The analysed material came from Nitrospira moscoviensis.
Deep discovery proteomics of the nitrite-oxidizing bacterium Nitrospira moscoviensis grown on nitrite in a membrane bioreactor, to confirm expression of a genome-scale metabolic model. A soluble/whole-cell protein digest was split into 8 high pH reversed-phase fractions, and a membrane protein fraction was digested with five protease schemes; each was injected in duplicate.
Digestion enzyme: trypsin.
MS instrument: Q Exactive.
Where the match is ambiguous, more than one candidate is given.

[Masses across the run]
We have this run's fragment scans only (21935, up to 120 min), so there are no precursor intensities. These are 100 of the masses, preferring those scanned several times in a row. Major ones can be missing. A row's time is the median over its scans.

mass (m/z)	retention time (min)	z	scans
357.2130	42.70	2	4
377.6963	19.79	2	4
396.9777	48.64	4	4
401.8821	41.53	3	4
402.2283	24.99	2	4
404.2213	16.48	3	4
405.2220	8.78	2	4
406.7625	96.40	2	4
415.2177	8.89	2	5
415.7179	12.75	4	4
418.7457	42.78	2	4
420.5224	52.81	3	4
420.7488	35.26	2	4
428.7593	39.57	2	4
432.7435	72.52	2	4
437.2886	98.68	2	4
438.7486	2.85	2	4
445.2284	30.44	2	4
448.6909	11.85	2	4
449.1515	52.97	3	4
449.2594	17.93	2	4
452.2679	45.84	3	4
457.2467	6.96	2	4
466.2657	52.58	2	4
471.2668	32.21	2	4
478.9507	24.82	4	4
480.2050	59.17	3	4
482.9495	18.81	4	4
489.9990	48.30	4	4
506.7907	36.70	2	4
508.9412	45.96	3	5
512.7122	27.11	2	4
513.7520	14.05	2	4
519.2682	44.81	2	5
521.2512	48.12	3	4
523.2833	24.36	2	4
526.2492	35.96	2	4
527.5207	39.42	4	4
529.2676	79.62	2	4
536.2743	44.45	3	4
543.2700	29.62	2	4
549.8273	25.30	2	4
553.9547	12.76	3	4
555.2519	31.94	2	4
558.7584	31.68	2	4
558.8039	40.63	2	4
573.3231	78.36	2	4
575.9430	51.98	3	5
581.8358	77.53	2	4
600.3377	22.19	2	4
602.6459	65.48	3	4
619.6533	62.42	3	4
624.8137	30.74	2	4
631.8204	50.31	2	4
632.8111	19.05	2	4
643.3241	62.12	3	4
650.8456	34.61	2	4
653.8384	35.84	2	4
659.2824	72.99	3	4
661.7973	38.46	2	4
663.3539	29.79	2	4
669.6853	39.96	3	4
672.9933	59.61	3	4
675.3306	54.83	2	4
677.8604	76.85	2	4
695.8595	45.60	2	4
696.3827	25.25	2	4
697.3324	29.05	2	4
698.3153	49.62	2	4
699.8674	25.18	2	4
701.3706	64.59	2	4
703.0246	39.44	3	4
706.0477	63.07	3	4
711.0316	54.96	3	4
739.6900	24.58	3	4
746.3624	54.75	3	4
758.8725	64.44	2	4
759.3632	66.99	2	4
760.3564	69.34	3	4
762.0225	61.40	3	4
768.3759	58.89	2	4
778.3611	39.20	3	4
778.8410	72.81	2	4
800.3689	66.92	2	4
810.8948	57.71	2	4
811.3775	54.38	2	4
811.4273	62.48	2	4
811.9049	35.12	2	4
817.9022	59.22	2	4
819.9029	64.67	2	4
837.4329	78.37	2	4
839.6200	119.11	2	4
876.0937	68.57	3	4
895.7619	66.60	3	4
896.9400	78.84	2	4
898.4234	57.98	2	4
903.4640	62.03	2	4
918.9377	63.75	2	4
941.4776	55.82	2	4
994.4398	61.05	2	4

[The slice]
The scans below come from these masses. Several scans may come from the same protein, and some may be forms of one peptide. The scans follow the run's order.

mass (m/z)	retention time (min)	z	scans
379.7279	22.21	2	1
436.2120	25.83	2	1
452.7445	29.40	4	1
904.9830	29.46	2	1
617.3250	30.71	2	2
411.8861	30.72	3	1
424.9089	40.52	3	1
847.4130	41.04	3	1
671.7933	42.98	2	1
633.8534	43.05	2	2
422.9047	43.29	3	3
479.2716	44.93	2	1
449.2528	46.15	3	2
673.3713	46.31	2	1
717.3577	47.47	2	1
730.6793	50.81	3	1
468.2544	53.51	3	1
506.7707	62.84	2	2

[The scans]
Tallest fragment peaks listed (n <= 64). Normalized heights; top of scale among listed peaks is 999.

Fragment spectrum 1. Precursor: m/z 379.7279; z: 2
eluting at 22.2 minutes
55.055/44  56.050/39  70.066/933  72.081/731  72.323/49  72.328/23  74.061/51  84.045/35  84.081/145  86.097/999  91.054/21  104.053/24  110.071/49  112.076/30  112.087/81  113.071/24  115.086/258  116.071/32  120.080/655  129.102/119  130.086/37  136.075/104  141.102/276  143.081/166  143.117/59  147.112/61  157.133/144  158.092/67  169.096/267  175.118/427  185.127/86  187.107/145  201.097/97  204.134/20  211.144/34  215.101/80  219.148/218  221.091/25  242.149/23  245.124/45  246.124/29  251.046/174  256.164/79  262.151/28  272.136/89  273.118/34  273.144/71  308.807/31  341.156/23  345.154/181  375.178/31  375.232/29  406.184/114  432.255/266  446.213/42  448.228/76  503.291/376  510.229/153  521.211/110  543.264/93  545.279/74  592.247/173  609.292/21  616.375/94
Likeliest peptide: AALAGLSR
Confidence: 0.99
Peak annotations:
175.118: y_1
262.151: y_2
375.232: y_3
432.255: y_4
503.291: y_5
616.375: y_6
143.081: b_2
256.164: b_3
158.092: y_1-NH3
245.124: y_2-NH3
115.086: a_2
242.149: int LAG
86.097: imm. L/I
112.087: imm. R-NH3

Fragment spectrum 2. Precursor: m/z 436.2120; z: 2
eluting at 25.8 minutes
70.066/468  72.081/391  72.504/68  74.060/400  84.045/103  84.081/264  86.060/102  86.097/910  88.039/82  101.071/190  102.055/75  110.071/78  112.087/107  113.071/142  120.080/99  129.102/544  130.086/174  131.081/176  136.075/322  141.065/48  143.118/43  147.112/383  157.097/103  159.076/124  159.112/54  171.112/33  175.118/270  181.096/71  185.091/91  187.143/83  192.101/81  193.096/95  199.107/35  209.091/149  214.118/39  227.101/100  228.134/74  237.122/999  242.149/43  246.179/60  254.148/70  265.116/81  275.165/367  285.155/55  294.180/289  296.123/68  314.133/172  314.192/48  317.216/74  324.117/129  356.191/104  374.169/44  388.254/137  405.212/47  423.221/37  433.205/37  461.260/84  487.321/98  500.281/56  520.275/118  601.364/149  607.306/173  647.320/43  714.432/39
Likeliest peptide: TYSPEFK
Confidence: 0.99
Peak annotations:
147.112: y_1
294.180: y_2
423.221: y_3
520.275: y_4
607.306: y_5
265.116: b_2
129.102: y_1-H2O
130.086: y_1-NH3
405.212: y_3-H2O
74.060: a_1
237.122: a_2
296.123: int SPE-H2O
314.133: int SPE
374.169: int PEF
70.066: imm. P
84.045: imm. E-H2O
84.081: imm. K-NH3
102.055: imm. E
120.080: imm. F
136.075: imm. Y
Further peaks fit a co-eluting peptide: GTLNVAAVK, charge 2, m/z 436.76; its peaks: b_2 159.076, y_2 246.179, y_3 317.216, y_4 388.254, y_5 487.321, y_6 601.364

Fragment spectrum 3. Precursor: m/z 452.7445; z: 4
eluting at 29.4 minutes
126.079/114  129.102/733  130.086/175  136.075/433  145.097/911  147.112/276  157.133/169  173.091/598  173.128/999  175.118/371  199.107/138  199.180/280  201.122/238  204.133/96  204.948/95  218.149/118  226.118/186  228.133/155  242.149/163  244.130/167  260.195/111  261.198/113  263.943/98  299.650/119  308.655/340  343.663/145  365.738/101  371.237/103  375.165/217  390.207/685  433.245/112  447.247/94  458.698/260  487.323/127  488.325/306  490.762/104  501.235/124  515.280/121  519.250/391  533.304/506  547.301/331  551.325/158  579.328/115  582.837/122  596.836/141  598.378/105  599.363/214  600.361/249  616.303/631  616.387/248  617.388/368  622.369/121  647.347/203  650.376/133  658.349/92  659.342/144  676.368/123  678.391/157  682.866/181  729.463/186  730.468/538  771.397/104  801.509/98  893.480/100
Likeliest peptide: SLDKAPDRPIVPESQR
Confidence: 0.99
Peak annotations:
175.118: y_1
390.207: y_3
519.250: y_4
616.303: y_5
308.655: y_5++
647.347: y_11++
682.866: y_12++
201.122: b_2
515.280: b_5
490.762: b_9++
547.301: b_10++
596.836: b_11++
501.235: y_4-H2O
299.650: y_5-H2O++
173.128: a_2
678.391: int PDRPIV

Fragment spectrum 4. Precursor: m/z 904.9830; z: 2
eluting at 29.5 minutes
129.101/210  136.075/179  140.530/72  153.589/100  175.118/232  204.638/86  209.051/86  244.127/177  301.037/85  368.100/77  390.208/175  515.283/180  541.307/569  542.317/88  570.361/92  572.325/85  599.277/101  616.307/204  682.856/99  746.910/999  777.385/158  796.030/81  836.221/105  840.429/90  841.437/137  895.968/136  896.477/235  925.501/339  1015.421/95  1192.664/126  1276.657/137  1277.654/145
Likeliest peptide: SLDKAPDRPIVPESQR picked at isotope +1
Confidence: 0.99
Peak annotations:
175.118: y_1
390.208: y_3
616.307: y_5
925.501: y_8
541.307: y_9++
682.856: y_12++
746.910: y_13++
515.283: b_5
1192.664: b_11
599.277: y_5-NH3
1276.657: y_11-NH3
895.968: prec-NH3++
244.127: int DK
896.477: prec-NH3++ 13C
1277.654: y_11-NH3 13C

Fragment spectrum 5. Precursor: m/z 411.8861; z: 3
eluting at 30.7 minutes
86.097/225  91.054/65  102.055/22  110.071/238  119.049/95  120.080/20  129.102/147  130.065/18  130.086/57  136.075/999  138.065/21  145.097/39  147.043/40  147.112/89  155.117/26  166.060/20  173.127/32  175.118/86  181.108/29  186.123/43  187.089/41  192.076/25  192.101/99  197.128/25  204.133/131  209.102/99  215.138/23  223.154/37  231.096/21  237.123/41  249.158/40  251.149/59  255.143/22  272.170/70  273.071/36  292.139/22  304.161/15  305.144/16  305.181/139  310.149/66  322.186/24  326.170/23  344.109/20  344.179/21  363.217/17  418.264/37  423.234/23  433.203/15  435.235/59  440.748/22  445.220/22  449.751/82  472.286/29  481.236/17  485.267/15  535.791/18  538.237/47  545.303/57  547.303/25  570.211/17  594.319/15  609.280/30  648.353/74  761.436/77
Likeliest peptide: YTAHLTEITGK
Confidence: 0.99
Peak annotations:
147.112: y_1
204.133: y_2
305.181: y_3
418.264: y_4
547.303: y_5
648.353: y_6
761.436: y_7
449.751: y_8++
485.267: y_9++
535.791: y_10++
344.179: b_6++
129.102: y_1-H2O
130.086: y_1-NH3
186.123: y_2-H2O
440.748: y_8-H2O++
237.123: a_2
181.108: int AH-CO
197.128: int LT-H2O
209.102: int AH
215.138: int LT
223.154: int HL-CO
231.096: int TE
251.149: int HL
292.139: int TAH-H2O
310.149: int TAH
322.186: int AHL
423.234: int TAHL
481.236: int HLTE
86.097: imm. L/I
102.055: imm. E
110.071: imm. H
136.075: imm. Y

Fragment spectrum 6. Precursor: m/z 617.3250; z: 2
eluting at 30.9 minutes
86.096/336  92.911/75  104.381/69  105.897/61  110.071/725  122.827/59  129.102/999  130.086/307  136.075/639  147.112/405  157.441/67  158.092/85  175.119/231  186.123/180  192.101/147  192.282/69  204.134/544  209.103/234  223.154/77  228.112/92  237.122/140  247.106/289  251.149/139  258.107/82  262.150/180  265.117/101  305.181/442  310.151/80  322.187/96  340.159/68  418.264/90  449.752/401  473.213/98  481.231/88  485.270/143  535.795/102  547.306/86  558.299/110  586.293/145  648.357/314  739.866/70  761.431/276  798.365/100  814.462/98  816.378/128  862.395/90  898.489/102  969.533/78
The same neutral mass as scan 5, in a different charge state and at about the same time. Recurring here: scan 5's y_3, y_4, y_5, y_6, y_7, y_8++, y_9++ and y_10++.
Likeliest peptide: YTAHLTEITGK
Confidence: 0.99
Peak annotations:
147.112: y_1
204.134: y_2
305.181: y_3
418.264: y_4
547.306: y_5
648.357: y_6
761.431: y_7
898.489: y_8
449.752: y_8++
969.533: y_9
485.270: y_9++
535.795: y_10++
265.117: b_2
473.213: b_4
586.293: b_5
816.378: b_7
129.102: y_1-H2O
130.086: y_1-NH3
186.123: y_2-H2O
247.106: b_2-H2O
237.122: a_2
558.299: a_5
209.103: int AH
223.154: int HL-CO
251.149: int HL
310.151: int TAH
322.187: int AHL
86.096: imm. L/I
110.071: imm. H
136.075: imm. Y

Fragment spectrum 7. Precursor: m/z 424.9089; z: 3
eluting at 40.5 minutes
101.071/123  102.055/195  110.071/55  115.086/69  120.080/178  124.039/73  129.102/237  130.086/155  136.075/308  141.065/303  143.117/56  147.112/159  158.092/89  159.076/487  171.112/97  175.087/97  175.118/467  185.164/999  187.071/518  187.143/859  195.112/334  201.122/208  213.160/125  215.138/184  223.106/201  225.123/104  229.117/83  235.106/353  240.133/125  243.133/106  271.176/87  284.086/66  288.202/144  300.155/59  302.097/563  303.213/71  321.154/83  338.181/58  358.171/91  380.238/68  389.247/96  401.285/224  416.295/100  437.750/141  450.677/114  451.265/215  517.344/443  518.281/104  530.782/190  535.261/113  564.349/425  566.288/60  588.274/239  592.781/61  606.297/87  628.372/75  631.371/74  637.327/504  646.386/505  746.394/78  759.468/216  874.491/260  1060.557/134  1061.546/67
Likeliest peptide: VIGEDLETLRK
Confidence: 0.99
Peak annotations:
147.112: y_1
303.213: y_2
416.295: y_3
517.344: y_4
646.386: y_5
759.468: y_6
380.238: y_6++
874.491: y_7
437.750: y_7++
1060.557: y_9
530.782: y_9++
213.160: b_2
129.102: y_1-H2O
130.086: y_1-NH3
628.372: y_5-H2O
185.164: a_2
284.086: int GED-H2O
300.155: int IGE
302.097: int GED
102.055: imm. E

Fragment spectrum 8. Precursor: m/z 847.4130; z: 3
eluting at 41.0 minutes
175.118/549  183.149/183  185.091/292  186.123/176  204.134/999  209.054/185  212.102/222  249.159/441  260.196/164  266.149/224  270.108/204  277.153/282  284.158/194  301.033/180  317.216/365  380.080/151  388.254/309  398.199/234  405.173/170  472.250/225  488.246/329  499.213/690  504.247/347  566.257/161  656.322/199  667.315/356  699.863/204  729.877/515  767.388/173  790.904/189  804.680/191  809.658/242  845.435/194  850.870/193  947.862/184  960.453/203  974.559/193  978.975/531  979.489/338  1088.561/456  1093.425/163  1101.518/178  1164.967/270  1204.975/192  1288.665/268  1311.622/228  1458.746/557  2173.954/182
Likeliest peptide: no peptide assigned

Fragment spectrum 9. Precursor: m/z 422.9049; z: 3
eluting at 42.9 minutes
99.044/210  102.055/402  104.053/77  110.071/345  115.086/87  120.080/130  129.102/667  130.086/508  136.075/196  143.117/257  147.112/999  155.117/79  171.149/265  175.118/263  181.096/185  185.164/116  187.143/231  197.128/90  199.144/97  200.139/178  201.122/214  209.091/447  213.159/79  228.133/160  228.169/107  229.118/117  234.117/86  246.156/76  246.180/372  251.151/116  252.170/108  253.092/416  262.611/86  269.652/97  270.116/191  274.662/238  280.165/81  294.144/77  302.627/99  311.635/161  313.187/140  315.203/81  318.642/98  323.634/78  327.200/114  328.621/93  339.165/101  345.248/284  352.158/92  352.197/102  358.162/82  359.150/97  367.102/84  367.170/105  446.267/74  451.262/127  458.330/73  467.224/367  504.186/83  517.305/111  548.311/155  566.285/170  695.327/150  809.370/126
Likeliest peptide: TLHDVENIVVK
Confidence: 0.99
Peak annotations:
147.112: y_1
246.180: y_2
345.248: y_3
458.330: y_4
352.197: b_3
467.224: b_4
234.117: b_4++
566.285: b_5
695.327: b_6
809.370: b_7
129.102: y_1-H2O
130.086: y_1-NH3
228.169: y_2-H2O
197.128: b_2-H2O
339.165: b_6-H2O++
187.143: a_2
327.200: int NIV
352.158: int HDV
102.055: imm. E
110.071: imm. H

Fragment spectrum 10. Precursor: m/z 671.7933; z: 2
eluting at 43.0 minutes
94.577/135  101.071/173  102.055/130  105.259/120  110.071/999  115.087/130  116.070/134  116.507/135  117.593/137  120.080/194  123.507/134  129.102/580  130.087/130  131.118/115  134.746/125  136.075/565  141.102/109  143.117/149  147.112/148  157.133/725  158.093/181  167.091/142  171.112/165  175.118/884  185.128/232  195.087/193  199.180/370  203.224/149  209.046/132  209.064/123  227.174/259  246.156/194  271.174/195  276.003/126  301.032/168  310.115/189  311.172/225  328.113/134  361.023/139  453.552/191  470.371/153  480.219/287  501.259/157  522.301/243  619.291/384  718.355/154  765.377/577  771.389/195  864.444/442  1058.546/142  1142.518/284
Likeliest peptide: unidentified

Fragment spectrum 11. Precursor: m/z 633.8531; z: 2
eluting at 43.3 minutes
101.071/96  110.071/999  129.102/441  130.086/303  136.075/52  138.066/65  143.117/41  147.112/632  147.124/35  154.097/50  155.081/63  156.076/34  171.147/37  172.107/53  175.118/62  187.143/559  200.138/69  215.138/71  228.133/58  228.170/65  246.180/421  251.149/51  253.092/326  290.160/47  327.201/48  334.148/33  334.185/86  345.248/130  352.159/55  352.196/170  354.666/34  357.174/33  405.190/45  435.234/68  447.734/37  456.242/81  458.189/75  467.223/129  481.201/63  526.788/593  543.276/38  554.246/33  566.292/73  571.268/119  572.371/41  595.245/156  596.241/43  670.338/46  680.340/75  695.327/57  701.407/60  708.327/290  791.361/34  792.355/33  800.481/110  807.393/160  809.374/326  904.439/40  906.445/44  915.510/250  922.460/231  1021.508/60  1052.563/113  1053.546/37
The same neutral mass as scan 9, in a different charge state and at about the same time. The peaks in common include that scan's b_3, b_4, b_5, b_6, b_7, y_1, y_2 and y_3.
Likeliest peptide: TLHDVENIVVK
Confidence: 0.99
Peak annotations:
147.112: y_1
246.180: y_2
345.248: y_3
572.371: y_5
701.407: y_6
800.481: y_7
915.510: y_8
1052.563: y_9
526.788: y_9++
215.138: b_2
352.196: b_3
467.223: b_4
566.292: b_5
695.327: b_6
809.374: b_7
405.190: b_7++
922.460: b_8
129.102: y_1-H2O
130.086: y_1-NH3
228.170: y_2-H2O
334.185: b_3-H2O
791.361: b_7-H2O
792.355: b_7-NH3
904.439: b_8-H2O
187.143: a_2
200.138: int NI-CO
228.133: int NI
251.149: int LH
253.092: int HD
327.201: int NIV
352.159: int HDV
357.174: int ENI
456.242: int VENI
458.189: int DVEN
481.201: int HDVE
110.071: imm. H

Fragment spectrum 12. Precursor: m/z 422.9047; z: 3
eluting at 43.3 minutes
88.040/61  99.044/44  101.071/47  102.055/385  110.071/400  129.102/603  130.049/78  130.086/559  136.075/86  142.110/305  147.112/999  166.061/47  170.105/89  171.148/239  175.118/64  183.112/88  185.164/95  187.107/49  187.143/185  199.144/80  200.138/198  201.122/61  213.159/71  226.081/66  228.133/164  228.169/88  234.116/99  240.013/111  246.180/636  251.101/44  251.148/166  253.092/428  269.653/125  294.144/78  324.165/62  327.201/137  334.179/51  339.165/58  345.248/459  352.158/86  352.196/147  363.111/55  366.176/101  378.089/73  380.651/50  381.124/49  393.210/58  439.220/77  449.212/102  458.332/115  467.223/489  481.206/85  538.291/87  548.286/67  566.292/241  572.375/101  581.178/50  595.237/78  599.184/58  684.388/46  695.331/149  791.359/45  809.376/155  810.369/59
The same precursor as scan 9 and at about the same time. The peaks in common include that scan's b_4++, b_5, b_6, b_7, y_1, y_2, y_3 and y_4.
Likeliest peptide: TLHDVENIVVK
Confidence: 0.99
Peak annotations:
147.112: y_1
246.180: y_2
345.248: y_3
458.332: y_4
572.375: y_5
352.196: b_3
467.223: b_4
234.116: b_4++
566.292: b_5
695.331: b_6
809.376: b_7
129.102: y_1-H2O
130.086: y_1-NH3
228.169: y_2-H2O
684.388: y_6-NH3
449.212: b_4-H2O
339.165: b_6-H2O++
791.359: b_7-H2O
187.143: a_2
171.148: int VV-CO
185.164: int IV-CO
199.144: int VV
200.138: int NI-CO
213.159: int IV
228.133: int NI
251.148: int LH
253.092: int HD
327.201: int NIV
352.158: int HDV
366.176: int LHD
481.206: int HDVE
88.040: imm. D
102.055: imm. E
110.071: imm. H

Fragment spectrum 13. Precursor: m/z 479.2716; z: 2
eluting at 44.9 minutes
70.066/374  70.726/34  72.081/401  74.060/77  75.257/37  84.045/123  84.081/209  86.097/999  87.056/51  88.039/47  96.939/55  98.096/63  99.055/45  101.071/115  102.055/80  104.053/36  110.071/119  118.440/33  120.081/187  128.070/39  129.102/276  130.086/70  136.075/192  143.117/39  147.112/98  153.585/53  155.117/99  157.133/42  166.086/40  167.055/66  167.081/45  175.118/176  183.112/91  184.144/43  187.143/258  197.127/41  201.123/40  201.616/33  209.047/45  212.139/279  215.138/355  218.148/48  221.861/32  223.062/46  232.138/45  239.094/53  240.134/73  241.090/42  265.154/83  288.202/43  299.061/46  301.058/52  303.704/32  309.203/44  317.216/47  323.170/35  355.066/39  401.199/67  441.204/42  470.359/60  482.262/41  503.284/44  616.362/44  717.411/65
Likeliest peptide: no reliable match

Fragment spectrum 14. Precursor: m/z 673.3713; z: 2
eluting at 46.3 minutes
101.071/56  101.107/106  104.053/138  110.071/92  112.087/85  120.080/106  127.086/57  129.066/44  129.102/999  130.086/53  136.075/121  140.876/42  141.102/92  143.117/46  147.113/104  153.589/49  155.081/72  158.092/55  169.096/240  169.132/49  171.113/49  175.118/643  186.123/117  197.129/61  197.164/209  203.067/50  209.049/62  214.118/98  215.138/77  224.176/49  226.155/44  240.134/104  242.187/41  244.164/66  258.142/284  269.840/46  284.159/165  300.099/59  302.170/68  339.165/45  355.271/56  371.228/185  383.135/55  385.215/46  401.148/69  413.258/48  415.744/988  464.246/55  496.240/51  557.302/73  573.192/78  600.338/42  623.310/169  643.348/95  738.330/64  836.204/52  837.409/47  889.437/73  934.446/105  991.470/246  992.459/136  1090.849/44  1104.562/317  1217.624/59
Likeliest peptide: KILGPVDAVYDR
Confidence: 0.90
Peak annotations:
175.118: y_1
623.310: y_5
738.330: y_6
837.409: y_7
934.446: y_8
991.470: y_9
496.240: y_9++
1104.562: y_10
1217.624: y_11
242.187: b_2
355.271: b_3
158.092: y_1-NH3
224.176: b_2-H2O
101.107: a_1
112.087: imm. R-NH3
136.075: imm. Y

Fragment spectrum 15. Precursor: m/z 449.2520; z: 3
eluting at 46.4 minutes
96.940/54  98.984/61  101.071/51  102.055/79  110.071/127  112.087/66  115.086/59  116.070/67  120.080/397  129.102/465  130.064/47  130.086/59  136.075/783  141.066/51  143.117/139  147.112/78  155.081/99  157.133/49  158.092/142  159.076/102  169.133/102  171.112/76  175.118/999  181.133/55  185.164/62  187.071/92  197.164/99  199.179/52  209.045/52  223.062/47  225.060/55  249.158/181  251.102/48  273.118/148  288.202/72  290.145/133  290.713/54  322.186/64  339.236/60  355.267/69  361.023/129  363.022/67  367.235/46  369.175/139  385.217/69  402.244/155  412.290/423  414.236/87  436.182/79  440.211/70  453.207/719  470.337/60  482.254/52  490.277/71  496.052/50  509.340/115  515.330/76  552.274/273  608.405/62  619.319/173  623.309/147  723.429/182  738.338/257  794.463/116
Same neutral mass as scan 14, in a different charge state and at about the same time. Shared peaks include that scan's b_3, y_1, y_5 and y_6.
Likeliest peptide: KILGPVDAVYDR
Confidence: 0.99
Peak annotations:
175.118: y_1
290.145: y_2
453.207: y_3
552.274: y_4
623.309: y_5
738.338: y_6
355.267: b_3
412.290: b_4
509.340: b_5
608.405: b_6
723.429: b_7
794.463: b_8
158.092: y_1-NH3
273.118: y_2-NH3
436.182: y_3-NH3
169.133: b_3-H2O++
143.117: int LG-CO
155.081: int GP
159.076: int DA-CO
171.112: int LG
187.071: int DA
369.175: int GPVD
482.254: int PVDAV
112.087: imm. R-NH3
136.075: imm. Y

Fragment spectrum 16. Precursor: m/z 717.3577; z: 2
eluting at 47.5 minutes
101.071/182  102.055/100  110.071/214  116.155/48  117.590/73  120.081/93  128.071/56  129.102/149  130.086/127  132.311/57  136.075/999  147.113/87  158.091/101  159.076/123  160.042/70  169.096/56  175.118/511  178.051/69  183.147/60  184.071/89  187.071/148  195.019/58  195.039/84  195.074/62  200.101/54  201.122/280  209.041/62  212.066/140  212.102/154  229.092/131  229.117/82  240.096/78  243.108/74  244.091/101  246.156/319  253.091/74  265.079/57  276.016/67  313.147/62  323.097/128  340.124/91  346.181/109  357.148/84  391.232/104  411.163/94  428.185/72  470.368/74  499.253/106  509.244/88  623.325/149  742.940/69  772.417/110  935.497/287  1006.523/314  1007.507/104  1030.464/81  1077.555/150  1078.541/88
Likeliest peptide: NNQAAYLQQLDR
Confidence: 0.99
Peak annotations:
175.118: y_1
772.417: y_6
935.497: y_7
1006.523: y_8
1077.555: y_9
229.092: b_2
357.148: b_3
428.185: b_4
158.091: y_1-NH3
212.066: b_2-NH3
340.124: b_3-NH3
411.163: b_4-NH3
200.101: int QA
201.122: int LD-CO
229.117: int LD
243.108: int NQ
101.071: imm. Q
136.075: imm. Y

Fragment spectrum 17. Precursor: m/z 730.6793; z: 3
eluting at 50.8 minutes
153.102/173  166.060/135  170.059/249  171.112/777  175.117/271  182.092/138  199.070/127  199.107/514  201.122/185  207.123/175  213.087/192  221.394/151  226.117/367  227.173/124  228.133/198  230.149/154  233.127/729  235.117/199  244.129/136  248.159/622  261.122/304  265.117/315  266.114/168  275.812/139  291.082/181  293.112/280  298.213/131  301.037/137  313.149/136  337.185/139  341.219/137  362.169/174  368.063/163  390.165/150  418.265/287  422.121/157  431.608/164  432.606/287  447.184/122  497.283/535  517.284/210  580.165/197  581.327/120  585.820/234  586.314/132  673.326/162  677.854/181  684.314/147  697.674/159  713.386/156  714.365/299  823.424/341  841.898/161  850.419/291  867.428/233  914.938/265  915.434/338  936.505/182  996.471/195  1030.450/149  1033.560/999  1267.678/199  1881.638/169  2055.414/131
Likeliest peptide: TPYEETDSPHPLNQYGLTK
Confidence: 0.99
Peak annotations:
248.159: y_2
418.265: y_4
581.327: y_5
823.424: y_7
936.505: y_8
1033.560: y_9
517.284: y_9++
585.820: y_10++
1267.678: y_11
677.854: y_12++
850.419: y_15++
914.938: y_16++
996.471: y_17++
199.107: b_2
362.169: b_3
684.314: b_12++
230.149: y_2-H2O
201.122: y_4-NH3++
841.898: y_15-NH3++
171.112: a_2
207.123: int PH-CO
228.133: int LN
233.127: int PY-CO
235.117: int PH
261.122: int PY
265.117: int YE-CO
293.112: int YE
390.165: int PYE
673.326: int PLNQYG
915.434: y_16++ 13C

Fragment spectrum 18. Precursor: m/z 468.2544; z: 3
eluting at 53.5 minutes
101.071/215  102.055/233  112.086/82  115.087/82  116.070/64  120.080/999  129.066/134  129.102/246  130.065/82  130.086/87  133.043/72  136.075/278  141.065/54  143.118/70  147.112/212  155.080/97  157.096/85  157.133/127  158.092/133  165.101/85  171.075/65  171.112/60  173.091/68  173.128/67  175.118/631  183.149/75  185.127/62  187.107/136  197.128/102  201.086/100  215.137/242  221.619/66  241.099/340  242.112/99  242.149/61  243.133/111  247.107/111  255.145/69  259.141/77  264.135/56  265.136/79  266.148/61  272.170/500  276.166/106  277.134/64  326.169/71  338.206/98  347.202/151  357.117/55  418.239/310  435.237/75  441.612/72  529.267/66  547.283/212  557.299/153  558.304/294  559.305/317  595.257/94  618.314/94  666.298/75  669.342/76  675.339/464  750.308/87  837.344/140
Likeliest peptide: EIISTAIGAEAATR
Confidence: 0.99
Peak annotations:
175.118: y_1
276.166: y_2
347.202: y_3
418.239: y_4
547.283: y_5
618.314: y_6
675.339: y_7
243.133: b_2
158.092: y_1-NH3
259.141: y_2-NH3
165.101: y_3-H2O++
529.267: y_5-H2O
265.136: y_5-H2O++
338.206: b_3-H2O
102.055: a_1
215.137: a_2
242.149: int AIG
112.086: imm. R-NH3

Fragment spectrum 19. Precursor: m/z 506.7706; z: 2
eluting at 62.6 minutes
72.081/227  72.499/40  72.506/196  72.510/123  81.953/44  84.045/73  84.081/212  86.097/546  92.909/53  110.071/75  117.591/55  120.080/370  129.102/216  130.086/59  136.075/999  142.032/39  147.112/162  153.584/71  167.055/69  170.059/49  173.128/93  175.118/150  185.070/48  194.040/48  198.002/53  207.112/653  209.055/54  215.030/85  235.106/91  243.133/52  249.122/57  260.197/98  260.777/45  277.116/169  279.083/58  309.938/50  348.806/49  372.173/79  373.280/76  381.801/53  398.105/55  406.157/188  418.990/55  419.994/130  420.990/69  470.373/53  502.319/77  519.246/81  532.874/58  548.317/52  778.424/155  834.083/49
Likeliest peptide: AYFEELIK
Confidence: 0.98
Peak annotations:
147.112: y_1
260.197: y_2
373.280: y_3
502.319: y_4
778.424: y_6
235.106: b_2
129.102: y_1-H2O
130.086: y_1-NH3
207.112: a_2
243.133: int EL
249.122: int FE-CO
277.116: int FE
372.173: int EEL
406.157: int FEE
519.246: int FEEL
84.045: imm. E-H2O
84.081: imm. K-NH3
86.097: imm. L/I
120.080: imm. F
136.075: imm. Y

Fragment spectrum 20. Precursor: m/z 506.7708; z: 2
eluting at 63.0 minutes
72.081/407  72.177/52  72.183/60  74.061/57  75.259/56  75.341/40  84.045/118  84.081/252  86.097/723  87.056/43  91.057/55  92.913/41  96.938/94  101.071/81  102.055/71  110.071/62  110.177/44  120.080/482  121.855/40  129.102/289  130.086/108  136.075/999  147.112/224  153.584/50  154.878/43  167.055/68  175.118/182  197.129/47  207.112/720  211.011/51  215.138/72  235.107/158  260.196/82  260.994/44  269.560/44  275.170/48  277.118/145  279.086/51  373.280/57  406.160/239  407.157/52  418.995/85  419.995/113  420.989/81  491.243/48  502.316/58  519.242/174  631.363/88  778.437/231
The same precursor as scan 19 and at about the same time. Recurring here: scan 19's b_2, y_1, y_2, y_3, y_4 and y_6.
Likeliest peptide: AYFEELIK
Confidence: 0.99
Peak annotations:
147.112: y_1
260.196: y_2
373.280: y_3
502.316: y_4
631.363: y_5
778.437: y_6
235.107: b_2
129.102: y_1-H2O
130.086: y_1-NH3
207.112: a_2
277.118: int FE
406.160: int FEE
519.242: int FEEL
84.045: imm. E-H2O
84.081: imm. K-NH3
86.097: imm. L/I
102.055: imm. E
120.080: imm. F
136.075: imm. Y

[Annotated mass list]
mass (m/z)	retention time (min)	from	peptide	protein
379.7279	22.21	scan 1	AALAGLSR	crtB
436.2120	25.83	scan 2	TYSPEFK	crtB
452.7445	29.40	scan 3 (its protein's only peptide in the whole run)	SLDKAPDRPIVPESQR	rfaEb (rests on one peptide)
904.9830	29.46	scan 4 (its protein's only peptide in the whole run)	SLDKAPDRPIVPESQR picked at isotope +1	rfaEb (rests on one peptide)
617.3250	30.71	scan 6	YTAHLTEITGK	tpm
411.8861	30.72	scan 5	YTAHLTEITGK	tpm
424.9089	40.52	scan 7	VIGEDLETLRK	czcA
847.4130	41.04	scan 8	unassigned	-
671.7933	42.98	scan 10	unassigned	-
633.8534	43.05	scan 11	TLHDVENIVVK	czcA
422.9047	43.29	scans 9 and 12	TLHDVENIVVK	czcA
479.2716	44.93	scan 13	unassigned	-
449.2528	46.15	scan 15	KILGPVDAVYDR	tpm
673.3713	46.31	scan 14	KILGPVDAVYDR	tpm
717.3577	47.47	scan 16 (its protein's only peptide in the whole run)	NNQAAYLQQLDR	Putative Manganese transport system, periplasmic binding component (A0A0K2G717) (rests on one peptide)
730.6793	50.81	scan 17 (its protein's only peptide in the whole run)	TPYEETDSPHPLNQYGLTK	rfbD (rests on one peptide)
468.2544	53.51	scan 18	EIISTAIGAEAATR	czcA
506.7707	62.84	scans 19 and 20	AYFEELIK	crtB

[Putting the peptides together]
- Scans 1, 2, 19 and 20: 3 peptides of Phytoene synthase (crtB, A0A0K2GA75). These scans cover residues 98-105, 198-204 and 223-230 of its 286 residues.
- Scans 5, 6, 14 and 15: 2 peptides of Thiopurine S-methyltransferase (tpm, A0A0K2GB89). These scans cover residues 112-123 and 137-147 of its 212 residues.
- Scans 7, 9, 11, 12 and 18: 3 peptides of Cation efflux system protein CzcA (czcA, A0A0K2GDU9). These scans cover residues 246-256, 685-695 and 745-758 of its 1055 residues.